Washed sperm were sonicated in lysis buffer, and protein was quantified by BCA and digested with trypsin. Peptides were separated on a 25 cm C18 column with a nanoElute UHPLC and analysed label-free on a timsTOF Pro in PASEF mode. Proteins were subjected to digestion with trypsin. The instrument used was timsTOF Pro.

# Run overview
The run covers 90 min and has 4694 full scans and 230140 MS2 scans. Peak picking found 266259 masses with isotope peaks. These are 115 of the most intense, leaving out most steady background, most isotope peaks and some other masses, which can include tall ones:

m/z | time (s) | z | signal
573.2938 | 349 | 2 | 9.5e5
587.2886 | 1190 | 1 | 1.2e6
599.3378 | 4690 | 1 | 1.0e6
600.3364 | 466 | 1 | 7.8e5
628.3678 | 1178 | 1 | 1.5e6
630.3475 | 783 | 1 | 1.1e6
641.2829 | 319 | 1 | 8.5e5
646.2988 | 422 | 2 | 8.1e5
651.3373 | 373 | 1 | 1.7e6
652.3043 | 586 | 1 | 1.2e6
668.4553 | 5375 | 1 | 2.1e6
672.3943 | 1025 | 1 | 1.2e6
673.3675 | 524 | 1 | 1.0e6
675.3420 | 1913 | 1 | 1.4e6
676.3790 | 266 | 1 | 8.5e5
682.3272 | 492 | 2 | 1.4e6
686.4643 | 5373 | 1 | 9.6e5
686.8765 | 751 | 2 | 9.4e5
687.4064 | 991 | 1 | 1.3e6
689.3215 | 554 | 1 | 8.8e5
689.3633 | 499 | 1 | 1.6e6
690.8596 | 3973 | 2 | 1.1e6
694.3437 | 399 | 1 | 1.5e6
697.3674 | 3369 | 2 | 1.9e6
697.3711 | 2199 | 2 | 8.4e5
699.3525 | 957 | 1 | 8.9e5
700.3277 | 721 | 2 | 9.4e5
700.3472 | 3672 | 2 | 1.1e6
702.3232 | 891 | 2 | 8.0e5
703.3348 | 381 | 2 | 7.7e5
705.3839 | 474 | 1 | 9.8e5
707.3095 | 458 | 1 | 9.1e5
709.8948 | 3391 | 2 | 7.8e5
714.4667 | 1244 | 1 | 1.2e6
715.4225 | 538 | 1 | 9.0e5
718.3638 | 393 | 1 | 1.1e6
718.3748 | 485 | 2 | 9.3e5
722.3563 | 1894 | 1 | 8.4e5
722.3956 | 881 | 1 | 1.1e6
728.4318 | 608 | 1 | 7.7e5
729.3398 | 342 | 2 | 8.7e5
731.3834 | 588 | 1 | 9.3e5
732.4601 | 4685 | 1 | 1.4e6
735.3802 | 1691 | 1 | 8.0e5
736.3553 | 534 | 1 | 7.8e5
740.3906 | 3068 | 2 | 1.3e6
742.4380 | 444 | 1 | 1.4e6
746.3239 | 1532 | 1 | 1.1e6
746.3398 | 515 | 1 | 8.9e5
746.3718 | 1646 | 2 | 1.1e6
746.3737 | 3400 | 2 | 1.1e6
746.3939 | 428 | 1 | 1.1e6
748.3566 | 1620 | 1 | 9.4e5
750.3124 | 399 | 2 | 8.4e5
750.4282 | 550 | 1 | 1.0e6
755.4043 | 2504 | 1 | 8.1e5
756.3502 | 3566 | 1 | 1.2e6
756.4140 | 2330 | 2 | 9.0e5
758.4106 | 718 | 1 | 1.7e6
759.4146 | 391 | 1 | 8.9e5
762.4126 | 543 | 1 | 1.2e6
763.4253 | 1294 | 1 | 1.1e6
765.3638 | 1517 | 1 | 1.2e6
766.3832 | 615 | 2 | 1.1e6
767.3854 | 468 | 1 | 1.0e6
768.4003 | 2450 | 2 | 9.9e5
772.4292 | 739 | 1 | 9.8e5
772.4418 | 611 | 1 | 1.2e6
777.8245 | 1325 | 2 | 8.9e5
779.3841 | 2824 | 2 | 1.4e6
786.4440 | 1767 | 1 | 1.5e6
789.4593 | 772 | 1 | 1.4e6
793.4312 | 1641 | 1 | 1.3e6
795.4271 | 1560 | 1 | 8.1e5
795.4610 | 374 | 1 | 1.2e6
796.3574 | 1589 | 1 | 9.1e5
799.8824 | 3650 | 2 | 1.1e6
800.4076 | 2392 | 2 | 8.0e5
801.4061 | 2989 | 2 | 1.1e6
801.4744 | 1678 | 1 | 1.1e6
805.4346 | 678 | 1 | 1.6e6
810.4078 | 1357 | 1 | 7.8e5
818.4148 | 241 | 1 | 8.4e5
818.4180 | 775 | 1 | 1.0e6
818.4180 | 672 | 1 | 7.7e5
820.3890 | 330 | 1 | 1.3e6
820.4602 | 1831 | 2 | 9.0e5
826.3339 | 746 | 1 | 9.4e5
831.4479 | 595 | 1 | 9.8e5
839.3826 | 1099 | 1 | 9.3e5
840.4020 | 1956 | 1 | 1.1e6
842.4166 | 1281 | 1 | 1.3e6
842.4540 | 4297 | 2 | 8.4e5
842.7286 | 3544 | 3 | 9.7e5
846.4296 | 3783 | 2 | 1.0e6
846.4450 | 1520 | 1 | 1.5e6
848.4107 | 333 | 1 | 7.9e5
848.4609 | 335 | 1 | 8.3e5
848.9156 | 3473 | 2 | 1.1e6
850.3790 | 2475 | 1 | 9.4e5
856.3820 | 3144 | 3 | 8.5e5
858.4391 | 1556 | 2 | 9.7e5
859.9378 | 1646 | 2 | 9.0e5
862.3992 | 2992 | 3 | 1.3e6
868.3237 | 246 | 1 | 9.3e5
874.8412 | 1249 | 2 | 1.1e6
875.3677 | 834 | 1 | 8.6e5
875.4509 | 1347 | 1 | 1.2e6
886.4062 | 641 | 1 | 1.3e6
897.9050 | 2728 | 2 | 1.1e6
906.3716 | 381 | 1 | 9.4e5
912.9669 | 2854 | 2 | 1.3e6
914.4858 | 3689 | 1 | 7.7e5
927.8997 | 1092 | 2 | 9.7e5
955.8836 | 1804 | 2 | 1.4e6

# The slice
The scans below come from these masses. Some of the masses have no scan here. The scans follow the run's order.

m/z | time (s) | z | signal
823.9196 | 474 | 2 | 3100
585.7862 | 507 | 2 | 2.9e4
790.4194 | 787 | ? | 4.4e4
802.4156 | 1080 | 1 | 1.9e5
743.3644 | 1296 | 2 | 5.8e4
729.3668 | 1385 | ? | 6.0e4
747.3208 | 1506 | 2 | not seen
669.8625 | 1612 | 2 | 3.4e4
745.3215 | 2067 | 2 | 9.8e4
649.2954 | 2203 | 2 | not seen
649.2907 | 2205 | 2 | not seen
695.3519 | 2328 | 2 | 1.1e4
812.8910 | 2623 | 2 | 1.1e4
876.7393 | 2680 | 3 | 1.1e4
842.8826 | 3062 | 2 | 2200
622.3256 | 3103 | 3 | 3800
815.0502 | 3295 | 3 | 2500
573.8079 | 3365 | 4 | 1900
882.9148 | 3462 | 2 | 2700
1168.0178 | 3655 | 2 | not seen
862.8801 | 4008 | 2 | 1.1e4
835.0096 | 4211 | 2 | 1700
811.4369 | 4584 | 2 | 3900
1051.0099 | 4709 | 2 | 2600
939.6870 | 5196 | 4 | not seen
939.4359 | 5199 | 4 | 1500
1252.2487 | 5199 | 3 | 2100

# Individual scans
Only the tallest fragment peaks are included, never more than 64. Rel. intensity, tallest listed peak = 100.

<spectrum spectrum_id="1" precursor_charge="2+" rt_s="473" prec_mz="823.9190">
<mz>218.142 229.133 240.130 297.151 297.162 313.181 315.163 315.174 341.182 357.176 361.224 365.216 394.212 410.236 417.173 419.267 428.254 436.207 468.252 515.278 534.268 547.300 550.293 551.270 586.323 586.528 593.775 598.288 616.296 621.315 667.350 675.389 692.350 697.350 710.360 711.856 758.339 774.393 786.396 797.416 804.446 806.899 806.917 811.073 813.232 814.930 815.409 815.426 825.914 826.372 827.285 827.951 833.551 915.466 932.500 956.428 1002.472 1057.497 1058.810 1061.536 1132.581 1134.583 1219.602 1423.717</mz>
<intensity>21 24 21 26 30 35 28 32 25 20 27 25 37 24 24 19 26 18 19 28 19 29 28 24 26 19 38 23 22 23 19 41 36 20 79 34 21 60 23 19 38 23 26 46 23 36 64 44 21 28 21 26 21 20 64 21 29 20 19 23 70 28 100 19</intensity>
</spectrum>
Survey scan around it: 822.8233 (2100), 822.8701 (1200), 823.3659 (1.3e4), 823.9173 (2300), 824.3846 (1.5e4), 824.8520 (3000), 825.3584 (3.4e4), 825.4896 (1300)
Leading candidate: VQSISAEQEKETVAK
Estimated confidence: 99%
Close rivals: none
Marked peaks:
b3-H2O: 297.15
b3: 315.16
y7-NH3++: 394.21
b4-H2O: 410.24
b4: 428.25
b5: 515.28
y5: 547.30
b6: 586.32
y6: 675.39
b7-H2O: 697.35
y13++: 710.36
y14++: 774.39
y7: 804.45
p-H2O++: 814.93
p-NH3++: 815.43
b8-NH3: 826.37
y8-NH3: 915.47
y8: 932.50
y9: 1061.54
y10: 1132.58
y11: 1219.60

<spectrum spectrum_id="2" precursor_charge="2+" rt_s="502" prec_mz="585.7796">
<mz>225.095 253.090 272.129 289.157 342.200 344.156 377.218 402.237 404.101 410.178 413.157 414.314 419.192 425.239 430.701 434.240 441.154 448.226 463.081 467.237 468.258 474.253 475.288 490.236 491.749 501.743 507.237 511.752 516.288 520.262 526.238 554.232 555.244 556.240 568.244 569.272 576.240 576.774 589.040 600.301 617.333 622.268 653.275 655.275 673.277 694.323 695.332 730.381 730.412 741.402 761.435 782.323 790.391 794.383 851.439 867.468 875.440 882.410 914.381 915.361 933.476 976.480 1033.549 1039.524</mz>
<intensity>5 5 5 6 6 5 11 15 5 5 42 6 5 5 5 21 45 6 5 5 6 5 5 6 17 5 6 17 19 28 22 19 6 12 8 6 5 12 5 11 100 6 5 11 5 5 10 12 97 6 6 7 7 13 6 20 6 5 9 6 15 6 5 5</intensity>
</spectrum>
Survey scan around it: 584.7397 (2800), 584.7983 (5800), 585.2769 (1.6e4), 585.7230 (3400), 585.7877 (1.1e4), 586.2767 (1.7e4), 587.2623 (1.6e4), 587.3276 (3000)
Leading candidate: MGDHLTNLNR
Estimated confidence: 99%
Close rivals: none
Marked peaks:
internal DH-CO: 225.10
internal DH: 253.09
y2-NH3: 272.13
y2: 289.16
y3: 402.24
a4: 413.16
y7-H2O++: 425.24
y7++: 434.24
b4: 441.15
y8++: 491.75
y9-NH3++: 511.75
y4: 516.29
y9++: 520.26
a5: 526.24
b5: 554.23
p-H2O++: 576.77
y5-NH3: 600.30
y5: 617.33
b6: 655.28
y6: 730.41
y7: 867.47
b8: 882.41
y9: 1039.52

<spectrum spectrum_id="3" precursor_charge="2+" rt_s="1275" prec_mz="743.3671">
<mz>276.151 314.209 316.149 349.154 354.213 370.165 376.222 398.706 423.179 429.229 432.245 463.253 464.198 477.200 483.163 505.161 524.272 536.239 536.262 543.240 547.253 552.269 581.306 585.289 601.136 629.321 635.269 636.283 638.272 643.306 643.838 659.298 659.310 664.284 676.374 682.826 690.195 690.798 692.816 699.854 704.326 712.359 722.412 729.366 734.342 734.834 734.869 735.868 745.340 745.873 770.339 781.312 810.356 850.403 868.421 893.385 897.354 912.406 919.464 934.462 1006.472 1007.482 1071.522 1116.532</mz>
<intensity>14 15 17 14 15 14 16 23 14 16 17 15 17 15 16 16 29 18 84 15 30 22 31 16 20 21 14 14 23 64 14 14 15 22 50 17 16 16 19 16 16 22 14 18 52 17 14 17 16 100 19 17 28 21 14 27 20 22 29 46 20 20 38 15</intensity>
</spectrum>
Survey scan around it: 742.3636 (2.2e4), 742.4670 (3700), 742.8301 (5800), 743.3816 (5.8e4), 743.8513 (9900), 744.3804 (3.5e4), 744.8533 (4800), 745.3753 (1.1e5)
Leading candidate: SLDVHEETISVEK
Estimated confidence: 99%
Close rivals: none
Marked peaks:
y2: 276.15
b3: 316.15
internal ISVE: 429.23
y9++: 536.26
b10-H2O++: 547.25
b5: 552.27
y11++: 643.31
y6: 676.37
y12++: 699.85
p-NH3++: 734.87
b7: 810.36
b8-H2O: 893.39
y8: 934.46
b9-H2O: 1006.47
b9-H2O isotope: 1007.48
y9: 1071.52

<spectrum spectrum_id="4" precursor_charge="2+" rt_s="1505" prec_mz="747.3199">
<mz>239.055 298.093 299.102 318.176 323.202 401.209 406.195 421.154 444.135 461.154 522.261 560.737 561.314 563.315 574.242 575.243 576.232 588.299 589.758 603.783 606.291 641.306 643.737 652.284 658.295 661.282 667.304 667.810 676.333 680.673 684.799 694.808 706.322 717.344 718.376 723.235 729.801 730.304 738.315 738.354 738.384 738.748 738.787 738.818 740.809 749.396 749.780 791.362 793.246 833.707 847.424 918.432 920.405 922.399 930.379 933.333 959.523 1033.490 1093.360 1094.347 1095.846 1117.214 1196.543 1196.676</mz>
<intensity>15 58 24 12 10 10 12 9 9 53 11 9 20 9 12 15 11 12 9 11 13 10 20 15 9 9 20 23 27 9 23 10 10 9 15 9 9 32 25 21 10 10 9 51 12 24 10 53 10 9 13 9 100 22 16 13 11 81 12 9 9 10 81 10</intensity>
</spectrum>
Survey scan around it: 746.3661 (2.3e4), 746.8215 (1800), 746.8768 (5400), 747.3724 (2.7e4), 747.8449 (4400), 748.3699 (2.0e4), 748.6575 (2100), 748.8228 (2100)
Leading candidate: C(cam)HYIEDDC(cam)LLR
Estimated confidence: 99%
Close rivals: none
Marked peaks:
b2: 298.09
internal YIE: 406.20
b3: 461.15
y4: 561.31
b4: 574.24
y10-H2O++: 658.30
y10++: 667.30
y10++ isotope: 667.81
y5: 676.33
p-H2O++: 738.32
p-NH3++: 738.82
y6: 791.36
y7: 920.41
b7: 933.33
y8: 1033.49
b8: 1093.36
y9: 1196.54

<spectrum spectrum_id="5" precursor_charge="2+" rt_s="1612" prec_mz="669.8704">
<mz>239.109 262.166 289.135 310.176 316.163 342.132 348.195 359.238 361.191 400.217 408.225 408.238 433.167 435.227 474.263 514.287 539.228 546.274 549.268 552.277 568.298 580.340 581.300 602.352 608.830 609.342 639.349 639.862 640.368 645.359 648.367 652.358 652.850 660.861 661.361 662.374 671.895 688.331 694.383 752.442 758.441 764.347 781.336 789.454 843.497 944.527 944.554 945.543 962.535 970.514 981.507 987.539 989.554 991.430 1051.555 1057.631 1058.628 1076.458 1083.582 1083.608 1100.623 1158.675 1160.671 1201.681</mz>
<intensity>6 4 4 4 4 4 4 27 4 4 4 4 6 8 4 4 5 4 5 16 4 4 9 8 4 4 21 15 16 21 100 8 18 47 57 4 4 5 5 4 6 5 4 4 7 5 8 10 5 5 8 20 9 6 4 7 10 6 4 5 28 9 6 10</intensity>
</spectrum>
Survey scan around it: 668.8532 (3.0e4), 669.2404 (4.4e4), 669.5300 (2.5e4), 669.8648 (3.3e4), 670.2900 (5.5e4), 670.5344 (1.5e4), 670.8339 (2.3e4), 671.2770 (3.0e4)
Leading candidate: HTLTQIK(carb)DAIR
Estimated confidence: 90%
Close rivals: none
Marked peaks:
b2: 239.11
y3: 359.24
internal IK(carb)D: 400.22
b4-H2O: 435.23
y4: 474.26
b5: 581.30
y5: 645.36
p-H2O++: 660.86
p-NH3++: 661.36
b6: 694.38
y6: 758.44
y8-NH3: 970.51
y8: 987.54
b9: 1051.56
y9-NH3: 1083.61
y9: 1100.62
y10: 1201.68

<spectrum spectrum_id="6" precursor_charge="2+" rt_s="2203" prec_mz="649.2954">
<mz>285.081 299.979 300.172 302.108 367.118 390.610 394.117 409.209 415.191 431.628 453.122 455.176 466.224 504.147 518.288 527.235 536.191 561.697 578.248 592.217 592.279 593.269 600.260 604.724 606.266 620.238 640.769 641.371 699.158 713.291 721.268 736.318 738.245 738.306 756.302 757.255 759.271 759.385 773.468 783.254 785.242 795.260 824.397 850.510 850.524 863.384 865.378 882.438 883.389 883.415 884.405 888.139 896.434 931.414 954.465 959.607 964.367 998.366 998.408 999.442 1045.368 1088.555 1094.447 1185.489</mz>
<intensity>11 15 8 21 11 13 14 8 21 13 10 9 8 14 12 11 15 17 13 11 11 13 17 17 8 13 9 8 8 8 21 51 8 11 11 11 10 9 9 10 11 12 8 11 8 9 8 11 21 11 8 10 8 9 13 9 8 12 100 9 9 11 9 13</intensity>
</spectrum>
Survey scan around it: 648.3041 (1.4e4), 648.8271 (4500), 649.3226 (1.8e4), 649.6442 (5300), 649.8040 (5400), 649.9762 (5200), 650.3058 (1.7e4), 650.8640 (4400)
Leading candidate: IWDFGSGQEMK
Estimated confidence: 90%
Close rivals: none
Marked peaks:
b2: 300.17
b3: 415.19
y5: 592.28
p-NH3++: 640.77
y7: 736.32
y8-H2O: 865.38
y8: 883.39
y9: 998.41

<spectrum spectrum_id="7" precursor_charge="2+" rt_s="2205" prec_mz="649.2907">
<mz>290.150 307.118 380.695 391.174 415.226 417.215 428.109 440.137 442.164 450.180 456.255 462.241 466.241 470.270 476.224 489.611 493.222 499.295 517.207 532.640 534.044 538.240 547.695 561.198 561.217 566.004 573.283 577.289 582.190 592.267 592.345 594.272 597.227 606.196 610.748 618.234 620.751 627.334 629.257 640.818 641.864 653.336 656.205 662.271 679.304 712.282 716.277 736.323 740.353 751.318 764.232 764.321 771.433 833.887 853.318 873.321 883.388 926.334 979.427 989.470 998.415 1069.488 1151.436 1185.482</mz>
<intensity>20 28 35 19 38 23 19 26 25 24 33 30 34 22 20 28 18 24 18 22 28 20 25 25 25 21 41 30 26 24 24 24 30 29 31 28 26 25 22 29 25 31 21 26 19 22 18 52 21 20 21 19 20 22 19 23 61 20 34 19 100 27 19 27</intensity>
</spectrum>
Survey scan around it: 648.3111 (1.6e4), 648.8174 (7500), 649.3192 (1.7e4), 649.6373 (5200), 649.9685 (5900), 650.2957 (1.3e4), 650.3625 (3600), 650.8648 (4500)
Same precursor as scan 6 and at about the same time. Recurring here: that scan's y5, y7, y8 and y9.
Leading candidate: IWDFGSGQEMK
Estimated confidence: 99%
Close rivals: none
Marked peaks:
y5: 592.27
y6-NH3: 662.27
y6: 679.30
y7: 736.32
y8: 883.39
y9: 998.42

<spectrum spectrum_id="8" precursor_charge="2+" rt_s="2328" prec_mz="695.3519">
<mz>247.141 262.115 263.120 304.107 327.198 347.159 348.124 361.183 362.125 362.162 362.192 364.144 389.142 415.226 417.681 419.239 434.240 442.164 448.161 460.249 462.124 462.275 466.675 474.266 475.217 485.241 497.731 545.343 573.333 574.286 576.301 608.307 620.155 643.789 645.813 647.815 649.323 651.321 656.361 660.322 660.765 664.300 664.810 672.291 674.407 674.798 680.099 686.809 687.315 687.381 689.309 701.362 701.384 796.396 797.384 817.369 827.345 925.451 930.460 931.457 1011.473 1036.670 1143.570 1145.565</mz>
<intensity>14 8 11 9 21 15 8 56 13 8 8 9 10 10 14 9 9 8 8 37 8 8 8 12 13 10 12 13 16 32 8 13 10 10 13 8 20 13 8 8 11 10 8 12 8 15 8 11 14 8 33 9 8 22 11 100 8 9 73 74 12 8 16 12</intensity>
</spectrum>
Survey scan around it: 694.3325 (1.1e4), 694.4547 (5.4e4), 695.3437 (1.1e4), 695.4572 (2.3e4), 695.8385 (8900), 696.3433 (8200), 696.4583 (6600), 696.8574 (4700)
Leading candidate: VFNVIQDVQGDR
Estimated confidence: 99%
Close rivals: none
Marked peaks:
b2: 247.14
internal FN: 262.12
internal NVI: 327.20
y3: 347.16
b3: 361.18
b4: 460.25
internal FNVI: 474.27
y4: 475.22
b5: 573.33
y5: 574.29
y11++: 645.81
y6-NH3: 672.29
y6: 689.31
b6: 701.38
y7: 817.37
y8: 930.46
y8 isotope: 931.46
y10: 1143.57

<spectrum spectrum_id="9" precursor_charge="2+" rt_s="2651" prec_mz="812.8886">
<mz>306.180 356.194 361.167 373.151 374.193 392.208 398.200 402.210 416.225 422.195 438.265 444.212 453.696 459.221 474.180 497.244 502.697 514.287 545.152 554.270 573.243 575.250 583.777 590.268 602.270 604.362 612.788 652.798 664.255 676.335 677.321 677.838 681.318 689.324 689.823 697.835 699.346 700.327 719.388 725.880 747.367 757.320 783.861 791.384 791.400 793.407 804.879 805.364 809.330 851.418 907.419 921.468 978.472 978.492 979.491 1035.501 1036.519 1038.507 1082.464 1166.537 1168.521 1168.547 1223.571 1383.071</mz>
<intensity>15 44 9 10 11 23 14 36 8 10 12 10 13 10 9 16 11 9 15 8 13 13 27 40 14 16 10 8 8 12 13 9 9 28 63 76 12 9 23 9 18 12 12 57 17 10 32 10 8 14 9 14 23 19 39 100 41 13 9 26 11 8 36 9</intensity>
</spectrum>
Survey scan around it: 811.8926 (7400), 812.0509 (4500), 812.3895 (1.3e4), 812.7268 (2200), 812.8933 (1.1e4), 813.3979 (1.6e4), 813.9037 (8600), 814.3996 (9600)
Leading candidate: MVK(carb)GMGGAMDLVSSAK
Estimated confidence: 85%
Close rivals: none
Marked peaks:
y4-H2O: 374.19
y4: 392.21
b3: 402.21
b9++: 453.70
internal MDLV: 459.22
b10-NH3++: 502.70
b5-NH3: 573.24
y12-NH3++: 575.25
y12++: 583.78
b5: 590.27
y6: 604.36
y14-NH3++: 689.32
y14++: 697.84
y7: 719.39
y15++: 747.37
y9: 921.47
y10: 978.49
y11: 1035.50
y12: 1166.54
y13: 1223.57

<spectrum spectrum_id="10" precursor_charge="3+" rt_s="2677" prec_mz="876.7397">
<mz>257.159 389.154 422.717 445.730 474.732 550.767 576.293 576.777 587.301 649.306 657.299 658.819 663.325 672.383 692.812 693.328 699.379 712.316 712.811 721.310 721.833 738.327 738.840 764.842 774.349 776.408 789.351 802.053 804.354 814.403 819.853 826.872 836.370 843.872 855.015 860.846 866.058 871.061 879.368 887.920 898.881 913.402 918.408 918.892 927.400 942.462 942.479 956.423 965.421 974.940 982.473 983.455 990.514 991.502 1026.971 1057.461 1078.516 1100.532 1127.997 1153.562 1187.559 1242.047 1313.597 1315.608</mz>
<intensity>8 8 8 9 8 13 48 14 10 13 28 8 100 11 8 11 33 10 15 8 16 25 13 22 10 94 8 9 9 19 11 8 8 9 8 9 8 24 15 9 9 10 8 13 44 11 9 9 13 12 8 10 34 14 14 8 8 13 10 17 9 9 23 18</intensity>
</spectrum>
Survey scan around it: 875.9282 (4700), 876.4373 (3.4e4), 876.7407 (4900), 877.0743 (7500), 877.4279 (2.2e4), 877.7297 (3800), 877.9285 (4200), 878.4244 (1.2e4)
Leading candidate: FTSHLLDQGTSQC(cam)YDVLSSDVQK
Estimated confidence: 99%
Close rivals: none
Marked peaks:
y2-H2O: 257.16
b10++: 550.77
y5: 576.29
b12-H2O++: 649.31
y11++: 657.30
y6: 663.33
b6: 699.38
y12-H2O++: 712.32
y12-NH3++: 712.81
b13++: 738.33
y13++: 764.84
y7: 776.41
b7: 814.40
b14++: 819.85
y15++: 843.87
p-NH3+++: 871.06
b8: 942.46
y17-H2O++: 956.42
y17++: 965.42
b17-NH3++: 974.94
b17++: 983.46
y9: 990.51
b18++: 1026.97
y19++: 1078.52
b10: 1100.53
b20++: 1128.00
y10: 1153.56
b11: 1187.56
y11: 1313.60
b12: 1315.61

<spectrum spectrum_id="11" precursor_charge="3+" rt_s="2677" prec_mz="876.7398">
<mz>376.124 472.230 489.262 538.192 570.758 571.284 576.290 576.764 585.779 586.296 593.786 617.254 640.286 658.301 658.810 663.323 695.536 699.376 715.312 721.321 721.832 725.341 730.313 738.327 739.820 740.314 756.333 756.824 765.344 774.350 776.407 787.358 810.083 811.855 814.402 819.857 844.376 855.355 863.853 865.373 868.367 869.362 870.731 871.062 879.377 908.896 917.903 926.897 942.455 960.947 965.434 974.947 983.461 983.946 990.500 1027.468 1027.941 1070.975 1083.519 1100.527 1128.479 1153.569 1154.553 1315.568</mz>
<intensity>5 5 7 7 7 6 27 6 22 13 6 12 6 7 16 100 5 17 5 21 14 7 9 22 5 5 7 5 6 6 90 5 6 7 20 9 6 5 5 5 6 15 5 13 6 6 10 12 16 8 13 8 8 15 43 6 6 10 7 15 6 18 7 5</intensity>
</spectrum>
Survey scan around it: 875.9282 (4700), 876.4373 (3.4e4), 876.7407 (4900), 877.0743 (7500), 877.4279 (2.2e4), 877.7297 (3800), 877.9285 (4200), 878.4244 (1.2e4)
Same precursor as scan 10 and at about the same time. The peaks in common include that scan's b10, b13++, b14++, y5, y6, y7, y9 and y10.
Leading candidate: FTSHLLDQGTSQC(cam)YDVLSSDVQK
Estimated confidence: 99%
Close rivals: none
Marked peaks:
internal SQC(cam): 376.12
y4-NH3: 472.23
y4: 489.26
internal C(cam)YDV: 538.19
y5: 576.29
b5: 586.30
y6: 663.32
b6: 699.38
y12++: 721.32
b13++: 738.33
y13-NH3++: 756.33
y7: 776.41
b7: 814.40
b14++: 819.86
b15-H2O++: 868.37
p-H2O+++: 870.73
p-NH3+++: 871.06
b16-H2O++: 917.90
b16++: 926.90
b8: 942.46
y9: 990.50
b10: 1100.53
y10: 1153.57

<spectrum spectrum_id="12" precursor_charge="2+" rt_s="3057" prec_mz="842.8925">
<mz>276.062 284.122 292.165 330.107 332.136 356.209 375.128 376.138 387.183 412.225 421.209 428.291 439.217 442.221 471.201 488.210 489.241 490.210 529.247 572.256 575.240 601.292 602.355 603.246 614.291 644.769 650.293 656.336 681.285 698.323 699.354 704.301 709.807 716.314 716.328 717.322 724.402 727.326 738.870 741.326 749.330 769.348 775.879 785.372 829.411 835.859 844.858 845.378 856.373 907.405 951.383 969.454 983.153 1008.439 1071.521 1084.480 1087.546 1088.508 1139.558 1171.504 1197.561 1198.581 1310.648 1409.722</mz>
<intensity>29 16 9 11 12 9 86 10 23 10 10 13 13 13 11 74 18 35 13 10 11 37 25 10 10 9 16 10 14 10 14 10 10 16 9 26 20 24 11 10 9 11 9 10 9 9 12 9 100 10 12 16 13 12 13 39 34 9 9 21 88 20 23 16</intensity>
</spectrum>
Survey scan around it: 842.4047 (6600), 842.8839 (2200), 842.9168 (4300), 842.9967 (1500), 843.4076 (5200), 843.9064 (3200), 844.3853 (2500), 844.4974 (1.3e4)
Leading candidate: DC(cam)VILDIENSSTYR
Estimated confidence: 99%
Close rivals: none
Marked peaks:
b2: 276.06
b3: 375.13
y3-H2O: 421.21
b4: 488.21
b5: 601.29
b6-H2O: 698.32
b6: 716.33
y6: 727.33
y13++: 785.37
b7: 829.41
y7: 856.37
y8: 969.45
y9: 1084.48
y10: 1197.56
y11: 1310.65
y12: 1409.72

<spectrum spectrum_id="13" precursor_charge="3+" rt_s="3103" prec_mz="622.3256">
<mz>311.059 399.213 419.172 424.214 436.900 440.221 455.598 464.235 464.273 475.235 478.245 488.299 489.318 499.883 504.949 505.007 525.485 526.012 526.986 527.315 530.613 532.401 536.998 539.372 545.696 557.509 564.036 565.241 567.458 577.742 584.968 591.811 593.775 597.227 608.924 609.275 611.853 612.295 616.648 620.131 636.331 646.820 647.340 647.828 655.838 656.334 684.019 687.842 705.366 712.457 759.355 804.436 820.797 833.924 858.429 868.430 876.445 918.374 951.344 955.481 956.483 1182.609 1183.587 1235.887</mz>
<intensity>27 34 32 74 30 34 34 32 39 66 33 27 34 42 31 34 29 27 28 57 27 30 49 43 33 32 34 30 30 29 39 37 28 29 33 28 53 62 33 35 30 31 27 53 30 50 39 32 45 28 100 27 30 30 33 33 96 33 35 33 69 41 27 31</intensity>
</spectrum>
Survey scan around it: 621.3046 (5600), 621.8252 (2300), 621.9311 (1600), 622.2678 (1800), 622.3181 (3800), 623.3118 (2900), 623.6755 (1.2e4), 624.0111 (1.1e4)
Leading candidate: ISGPTVQGGLPVFHWNR
Estimated confidence: 99%
Close rivals: none
Marked peaks:
y3: 475.24
y7++: 478.25
y10++: 591.81
y4: 612.30
p-NH3+++: 616.65
y11++: 655.84
y12++: 705.37
y5: 759.36
y6: 858.43
y16++: 876.45
y7: 955.48
y10: 1182.61

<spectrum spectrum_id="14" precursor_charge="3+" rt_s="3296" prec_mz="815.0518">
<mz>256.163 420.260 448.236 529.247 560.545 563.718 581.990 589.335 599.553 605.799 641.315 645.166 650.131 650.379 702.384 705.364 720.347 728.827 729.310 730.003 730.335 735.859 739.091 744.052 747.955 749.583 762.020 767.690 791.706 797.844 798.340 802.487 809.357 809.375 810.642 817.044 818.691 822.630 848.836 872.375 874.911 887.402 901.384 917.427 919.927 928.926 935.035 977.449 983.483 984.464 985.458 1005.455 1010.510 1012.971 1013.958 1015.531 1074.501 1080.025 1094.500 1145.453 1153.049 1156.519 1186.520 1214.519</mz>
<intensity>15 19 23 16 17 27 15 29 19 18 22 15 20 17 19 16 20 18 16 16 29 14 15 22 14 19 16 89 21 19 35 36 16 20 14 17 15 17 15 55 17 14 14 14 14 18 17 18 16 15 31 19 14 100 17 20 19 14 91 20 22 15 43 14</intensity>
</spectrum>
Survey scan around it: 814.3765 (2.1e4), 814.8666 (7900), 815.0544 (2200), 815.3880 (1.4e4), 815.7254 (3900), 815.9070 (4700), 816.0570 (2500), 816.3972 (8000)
Leading candidate: AALYGLLFHSHADQDDWEGGLK
Estimated confidence: 90%
Close rivals: none
Marked peaks:
b3: 256.16
b6: 589.34
y13++: 729.31
y19+++: 730.00
y19+++ isotope: 730.34
y14++: 797.84
y14++ isotope: 798.34
p-NH3+++: 809.38
y8-H2O: 901.38
y17++: 984.46
y18++: 1012.97
y19++: 1094.50
y10-NH3: 1145.45

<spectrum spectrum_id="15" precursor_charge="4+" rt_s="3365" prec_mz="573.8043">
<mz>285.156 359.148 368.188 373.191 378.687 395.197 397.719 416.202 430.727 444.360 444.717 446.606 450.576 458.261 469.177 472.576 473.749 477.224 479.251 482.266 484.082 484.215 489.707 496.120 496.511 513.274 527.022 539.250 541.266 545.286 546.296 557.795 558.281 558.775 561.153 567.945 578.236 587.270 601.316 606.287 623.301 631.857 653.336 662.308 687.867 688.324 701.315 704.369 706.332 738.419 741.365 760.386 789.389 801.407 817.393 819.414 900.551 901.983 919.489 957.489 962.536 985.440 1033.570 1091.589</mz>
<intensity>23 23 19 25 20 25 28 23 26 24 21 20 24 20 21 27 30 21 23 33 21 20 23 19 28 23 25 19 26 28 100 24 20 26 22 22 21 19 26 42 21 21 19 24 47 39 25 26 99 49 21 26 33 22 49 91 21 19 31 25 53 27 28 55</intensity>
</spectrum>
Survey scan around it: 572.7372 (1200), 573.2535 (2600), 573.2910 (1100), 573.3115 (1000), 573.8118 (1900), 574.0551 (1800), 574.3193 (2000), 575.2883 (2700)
Leading candidate: FVDKDTIVNAVGASHDIHLLK
Estimated confidence: 90%
Close rivals: none
Marked peaks:
b5-H2O: 587.27
y13++: 687.87
b6-H2O: 688.32
b6: 706.33
b7-H2O: 801.41
b7: 819.41
y17++: 901.98
y8: 962.54
y9: 1033.57

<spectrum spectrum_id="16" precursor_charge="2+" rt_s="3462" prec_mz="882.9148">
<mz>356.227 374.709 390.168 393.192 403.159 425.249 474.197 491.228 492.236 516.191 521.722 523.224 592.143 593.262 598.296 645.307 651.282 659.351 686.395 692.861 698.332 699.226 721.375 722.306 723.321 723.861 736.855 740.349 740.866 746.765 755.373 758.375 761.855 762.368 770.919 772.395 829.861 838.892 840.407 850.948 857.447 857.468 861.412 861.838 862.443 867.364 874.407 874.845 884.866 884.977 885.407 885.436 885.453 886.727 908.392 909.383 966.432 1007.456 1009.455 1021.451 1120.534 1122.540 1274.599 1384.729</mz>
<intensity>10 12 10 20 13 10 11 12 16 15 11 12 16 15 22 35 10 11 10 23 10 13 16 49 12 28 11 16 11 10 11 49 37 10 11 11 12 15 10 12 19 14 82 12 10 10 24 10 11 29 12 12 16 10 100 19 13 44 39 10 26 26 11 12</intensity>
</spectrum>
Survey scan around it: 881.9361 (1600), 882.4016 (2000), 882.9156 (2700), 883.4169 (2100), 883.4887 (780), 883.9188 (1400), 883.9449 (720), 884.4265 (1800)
Leading candidate: LEC(cam)AK(carb)LVWEEAMSR
Estimated confidence: 90%
Close rivals: none
Marked peaks:
internal AK(carb)L: 356.23
y3: 393.19
b3: 403.16
b4: 474.20
y5: 593.26
b5: 645.31
y6: 722.31
b6: 758.38
y12++: 761.86
b7-NH3: 840.41
b7: 857.45
p-NH3++: 874.41
y7: 908.39
y8: 1007.46
y9: 1120.53
y10-NH3: 1274.60

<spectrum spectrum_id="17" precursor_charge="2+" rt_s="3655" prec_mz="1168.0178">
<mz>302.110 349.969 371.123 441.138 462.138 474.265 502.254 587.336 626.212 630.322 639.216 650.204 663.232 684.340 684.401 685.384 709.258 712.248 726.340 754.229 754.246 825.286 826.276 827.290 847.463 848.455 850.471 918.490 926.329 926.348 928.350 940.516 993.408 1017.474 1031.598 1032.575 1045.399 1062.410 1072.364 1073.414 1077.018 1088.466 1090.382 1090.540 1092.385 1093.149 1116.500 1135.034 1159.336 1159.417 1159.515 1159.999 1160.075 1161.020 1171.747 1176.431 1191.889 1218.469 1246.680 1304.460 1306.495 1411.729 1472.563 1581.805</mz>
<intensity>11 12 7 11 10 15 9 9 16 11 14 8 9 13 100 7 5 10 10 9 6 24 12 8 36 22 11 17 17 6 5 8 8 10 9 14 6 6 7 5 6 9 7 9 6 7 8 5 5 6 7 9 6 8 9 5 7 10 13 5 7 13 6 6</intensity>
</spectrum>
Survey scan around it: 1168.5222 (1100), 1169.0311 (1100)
Leading candidate: DWC(cam)YEATYSQLAYPIQQAK
Estimated confidence: 90%
Close rivals: none
Marked peaks:
b2: 302.11
b3: 462.14
y4: 474.27
internal WC(cam)YE: 639.22
y6: 684.40
b5: 754.25
b6: 825.29
y7: 847.46
y8: 918.49
b7: 926.33
y17++: 1017.47
y9: 1031.60
p-NH3++: 1159.52
b9: 1176.43
y11: 1246.68
y14: 1581.81

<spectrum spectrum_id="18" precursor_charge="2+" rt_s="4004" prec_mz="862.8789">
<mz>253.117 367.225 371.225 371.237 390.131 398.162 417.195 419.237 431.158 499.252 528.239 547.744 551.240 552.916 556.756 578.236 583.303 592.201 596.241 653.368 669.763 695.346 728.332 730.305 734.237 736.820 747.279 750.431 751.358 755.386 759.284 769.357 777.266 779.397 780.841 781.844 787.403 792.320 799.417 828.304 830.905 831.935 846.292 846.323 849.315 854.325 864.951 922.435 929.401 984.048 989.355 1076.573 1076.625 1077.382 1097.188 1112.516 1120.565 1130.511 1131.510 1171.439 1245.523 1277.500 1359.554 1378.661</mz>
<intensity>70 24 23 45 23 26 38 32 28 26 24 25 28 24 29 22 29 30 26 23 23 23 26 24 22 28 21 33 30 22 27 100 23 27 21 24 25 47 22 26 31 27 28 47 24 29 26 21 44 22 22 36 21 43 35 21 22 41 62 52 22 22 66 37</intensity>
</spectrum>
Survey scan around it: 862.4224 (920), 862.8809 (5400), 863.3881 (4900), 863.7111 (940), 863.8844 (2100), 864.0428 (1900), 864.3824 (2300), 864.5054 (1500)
Leading candidate: AVISPDGEC(cam)SIDDLSF
Estimated confidence: 90%
Close rivals: none
Marked peaks:
y2: 253.12
b4: 371.23
y5-H2O: 578.24
b6: 583.30
y5: 596.24
b8-H2O: 751.36
b8: 769.36
b9: 929.40
b13: 1359.55

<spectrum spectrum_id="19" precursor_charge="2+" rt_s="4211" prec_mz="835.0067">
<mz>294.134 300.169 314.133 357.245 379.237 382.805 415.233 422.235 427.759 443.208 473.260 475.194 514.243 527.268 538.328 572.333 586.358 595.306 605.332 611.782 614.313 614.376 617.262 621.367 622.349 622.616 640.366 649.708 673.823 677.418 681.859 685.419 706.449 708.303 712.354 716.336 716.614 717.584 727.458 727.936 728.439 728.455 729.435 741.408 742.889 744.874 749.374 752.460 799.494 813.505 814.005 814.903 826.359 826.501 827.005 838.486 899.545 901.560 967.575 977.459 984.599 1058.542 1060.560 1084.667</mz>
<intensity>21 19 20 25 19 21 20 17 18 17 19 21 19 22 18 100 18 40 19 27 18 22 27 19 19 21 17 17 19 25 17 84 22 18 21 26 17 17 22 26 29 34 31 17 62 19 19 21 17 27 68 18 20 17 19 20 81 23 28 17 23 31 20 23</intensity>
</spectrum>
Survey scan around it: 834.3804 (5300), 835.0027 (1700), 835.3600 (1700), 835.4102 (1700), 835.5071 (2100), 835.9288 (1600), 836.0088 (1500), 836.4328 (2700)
Leading candidate: LTTVK(carb)ALTLIAGSPLK
Estimated confidence: 40%
Close rivals: none
Marked peaks:
y3: 357.25
y6: 572.33
b6-NH3: 640.37
y13++: 677.42
y7: 685.42
y14++: 727.94
y14++ isotope: 728.44
b7-H2O: 752.46
p-NH3++: 826.50
p-NH3++ isotope: 827.01
y9: 899.55
b9-NH3: 967.58
b9: 984.60

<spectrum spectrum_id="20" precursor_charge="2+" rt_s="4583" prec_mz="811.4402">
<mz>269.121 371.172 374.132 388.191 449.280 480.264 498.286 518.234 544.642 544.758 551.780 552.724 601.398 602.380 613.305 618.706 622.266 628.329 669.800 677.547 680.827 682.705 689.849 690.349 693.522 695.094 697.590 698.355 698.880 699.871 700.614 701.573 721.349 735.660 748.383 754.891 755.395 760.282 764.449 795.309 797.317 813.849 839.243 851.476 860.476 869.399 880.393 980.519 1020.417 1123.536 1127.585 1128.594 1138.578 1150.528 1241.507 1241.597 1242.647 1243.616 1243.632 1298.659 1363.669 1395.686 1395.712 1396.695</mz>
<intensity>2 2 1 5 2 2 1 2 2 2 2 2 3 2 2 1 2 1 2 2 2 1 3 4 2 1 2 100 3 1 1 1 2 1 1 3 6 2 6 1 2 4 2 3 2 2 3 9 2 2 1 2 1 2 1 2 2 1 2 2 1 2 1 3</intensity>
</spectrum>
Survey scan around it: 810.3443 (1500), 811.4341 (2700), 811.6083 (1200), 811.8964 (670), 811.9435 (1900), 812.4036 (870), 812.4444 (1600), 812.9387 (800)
Leading candidate: LLPGNFESYLELVK
Estimated confidence: 99%
Close rivals: none
Marked peaks:
internal PGN: 269.12
y5: 601.40
y12-NH3++: 689.85
y12-NH3++ isotope: 690.35
y12++: 698.36
y13++: 754.89
y13++ isotope: 755.40
y6: 764.45
y7: 851.48
y8: 980.52
y9: 1127.59
y11: 1298.66
y12: 1395.71

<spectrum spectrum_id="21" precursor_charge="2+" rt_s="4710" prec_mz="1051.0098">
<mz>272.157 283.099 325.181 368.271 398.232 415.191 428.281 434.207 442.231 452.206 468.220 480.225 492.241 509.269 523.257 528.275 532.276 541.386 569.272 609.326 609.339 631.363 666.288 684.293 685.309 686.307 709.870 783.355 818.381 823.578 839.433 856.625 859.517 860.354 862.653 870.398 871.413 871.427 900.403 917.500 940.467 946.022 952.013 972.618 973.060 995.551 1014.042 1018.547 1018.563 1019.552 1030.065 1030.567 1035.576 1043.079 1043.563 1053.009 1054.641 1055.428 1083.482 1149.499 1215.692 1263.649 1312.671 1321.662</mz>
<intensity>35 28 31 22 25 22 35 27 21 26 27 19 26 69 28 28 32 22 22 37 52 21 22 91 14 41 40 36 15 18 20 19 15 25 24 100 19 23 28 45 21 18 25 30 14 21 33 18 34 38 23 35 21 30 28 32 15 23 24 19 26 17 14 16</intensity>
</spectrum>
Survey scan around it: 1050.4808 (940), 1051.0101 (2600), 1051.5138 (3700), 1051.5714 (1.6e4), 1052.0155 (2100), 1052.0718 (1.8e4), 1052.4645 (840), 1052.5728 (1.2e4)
Leading candidate: (pyro)-EIGWTDVGGWTGQGGSILGTK
Estimated confidence: 40%
Close rivals: none
Marked peaks:
b4: 468.22
b5: 569.27
b6-H2O: 666.29
b6: 684.29
b7: 783.36
y10: 917.50
y11: 1018.55
b10: 1083.48

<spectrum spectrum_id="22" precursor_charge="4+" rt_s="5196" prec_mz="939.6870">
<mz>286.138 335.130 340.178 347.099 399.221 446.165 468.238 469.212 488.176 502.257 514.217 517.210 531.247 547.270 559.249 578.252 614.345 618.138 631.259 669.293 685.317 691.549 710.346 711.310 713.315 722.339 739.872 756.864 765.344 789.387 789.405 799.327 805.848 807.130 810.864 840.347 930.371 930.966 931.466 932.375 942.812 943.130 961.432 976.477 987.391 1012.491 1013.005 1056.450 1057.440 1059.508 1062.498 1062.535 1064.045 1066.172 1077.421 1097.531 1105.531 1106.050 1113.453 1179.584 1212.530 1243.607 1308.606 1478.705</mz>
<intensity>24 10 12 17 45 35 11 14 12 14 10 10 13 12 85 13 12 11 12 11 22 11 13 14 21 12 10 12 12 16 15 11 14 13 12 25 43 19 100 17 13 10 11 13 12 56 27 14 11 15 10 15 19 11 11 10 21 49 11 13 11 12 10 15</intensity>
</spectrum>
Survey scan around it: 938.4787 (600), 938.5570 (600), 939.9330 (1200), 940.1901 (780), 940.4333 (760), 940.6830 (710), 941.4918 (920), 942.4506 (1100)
Leading candidate: ADVLC(cam)PGGC(cam)PLEEFSVYGN(deam)IVYASVSSIC(cam)GAAVHR
Estimated confidence: 35%
Close rivals: none
Marked peaks:
b3: 286.14
b4: 399.22
b5: 559.25
b7: 713.32
b9: 930.37
y18++: 931.47
y26+++: 942.81
y19++: 1013.01
y20++: 1062.54
y21-NH3++: 1097.53
y21++: 1106.05
y22++: 1179.58
y12: 1243.61
y24++: 1308.61

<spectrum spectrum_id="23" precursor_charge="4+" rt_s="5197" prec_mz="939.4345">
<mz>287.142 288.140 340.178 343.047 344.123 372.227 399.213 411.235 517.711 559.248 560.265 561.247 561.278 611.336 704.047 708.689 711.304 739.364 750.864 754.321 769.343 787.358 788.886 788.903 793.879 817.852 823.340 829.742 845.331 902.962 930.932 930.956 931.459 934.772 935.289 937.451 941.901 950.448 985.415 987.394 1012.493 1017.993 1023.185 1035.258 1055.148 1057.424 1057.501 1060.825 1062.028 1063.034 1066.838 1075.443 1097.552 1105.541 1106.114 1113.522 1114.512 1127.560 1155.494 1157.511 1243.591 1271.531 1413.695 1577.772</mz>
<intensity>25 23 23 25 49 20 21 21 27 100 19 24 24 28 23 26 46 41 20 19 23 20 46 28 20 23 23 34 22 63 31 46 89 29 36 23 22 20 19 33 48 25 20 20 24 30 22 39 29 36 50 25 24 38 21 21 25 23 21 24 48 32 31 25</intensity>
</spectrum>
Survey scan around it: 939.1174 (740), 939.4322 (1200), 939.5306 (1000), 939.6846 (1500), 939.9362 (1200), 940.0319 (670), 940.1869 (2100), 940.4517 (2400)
Leading candidate: ADVLC(cam)PGGC(cam)PLEEFSVYGNIVYASVSSIC(cam)GAAVHR
Estimated confidence: 90%
Close rivals: none
Marked peaks:
b4: 399.21
y3: 411.24
b5: 559.25
y14++: 739.36
y15++: 788.90
y18++: 930.96
y18++ isotope: 931.46
y19++: 1012.49
y10: 1057.50
y20++: 1062.03
y21++: 1105.54
y23++: 1243.59

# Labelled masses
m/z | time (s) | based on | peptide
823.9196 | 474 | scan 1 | VQSISAEQEKETVAK
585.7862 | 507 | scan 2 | MGDHLTNLNR
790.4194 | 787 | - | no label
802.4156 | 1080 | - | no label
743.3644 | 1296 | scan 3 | SLDVHEETISVEK
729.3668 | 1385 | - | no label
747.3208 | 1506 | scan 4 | C(cam)HYIEDDC(cam)LLR
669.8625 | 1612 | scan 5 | HTLTQIK(carb)DAIR
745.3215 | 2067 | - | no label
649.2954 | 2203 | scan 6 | IWDFGSGQEMK
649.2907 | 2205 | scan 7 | IWDFGSGQEMK
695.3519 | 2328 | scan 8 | VFNVIQDVQGDR
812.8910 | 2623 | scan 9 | MVK(carb)GMGGAMDLVSSAK
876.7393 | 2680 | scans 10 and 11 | FTSHLLDQGTSQC(cam)YDVLSSDVQK
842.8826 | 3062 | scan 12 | DC(cam)VILDIENSSTYR
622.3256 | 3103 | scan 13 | ISGPTVQGGLPVFHWNR
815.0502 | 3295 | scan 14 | AALYGLLFHSHADQDDWEGGLK
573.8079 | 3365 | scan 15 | FVDKDTIVNAVGASHDIHLLK
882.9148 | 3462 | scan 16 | LEC(cam)AK(carb)LVWEEAMSR
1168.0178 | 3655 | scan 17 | DWC(cam)YEATYSQLAYPIQQAK
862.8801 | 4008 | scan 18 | AVISPDGEC(cam)SIDDLSF
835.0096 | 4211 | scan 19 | LTTVK(carb)ALTLIAGSPLK (only a guess)
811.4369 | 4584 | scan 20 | LLPGNFESYLELVK
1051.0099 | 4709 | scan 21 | (pyro)-EIGWTDVGGWTGQGGSILGTK (only a guess)
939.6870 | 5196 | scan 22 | ADVLC(cam)PGGC(cam)PLEEFSVYGN(deam)IVYASVSSIC(cam)GAAVHR (only a guess)
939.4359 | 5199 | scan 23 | ADVLC(cam)PGGC(cam)PLEEFSVYGNIVYASVSSIC(cam)GAAVHR
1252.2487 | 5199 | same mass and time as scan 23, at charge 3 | ADVLC(cam)PGGC(cam)PLEEFSVYGNIVYASVSSIC(cam)GAAVHR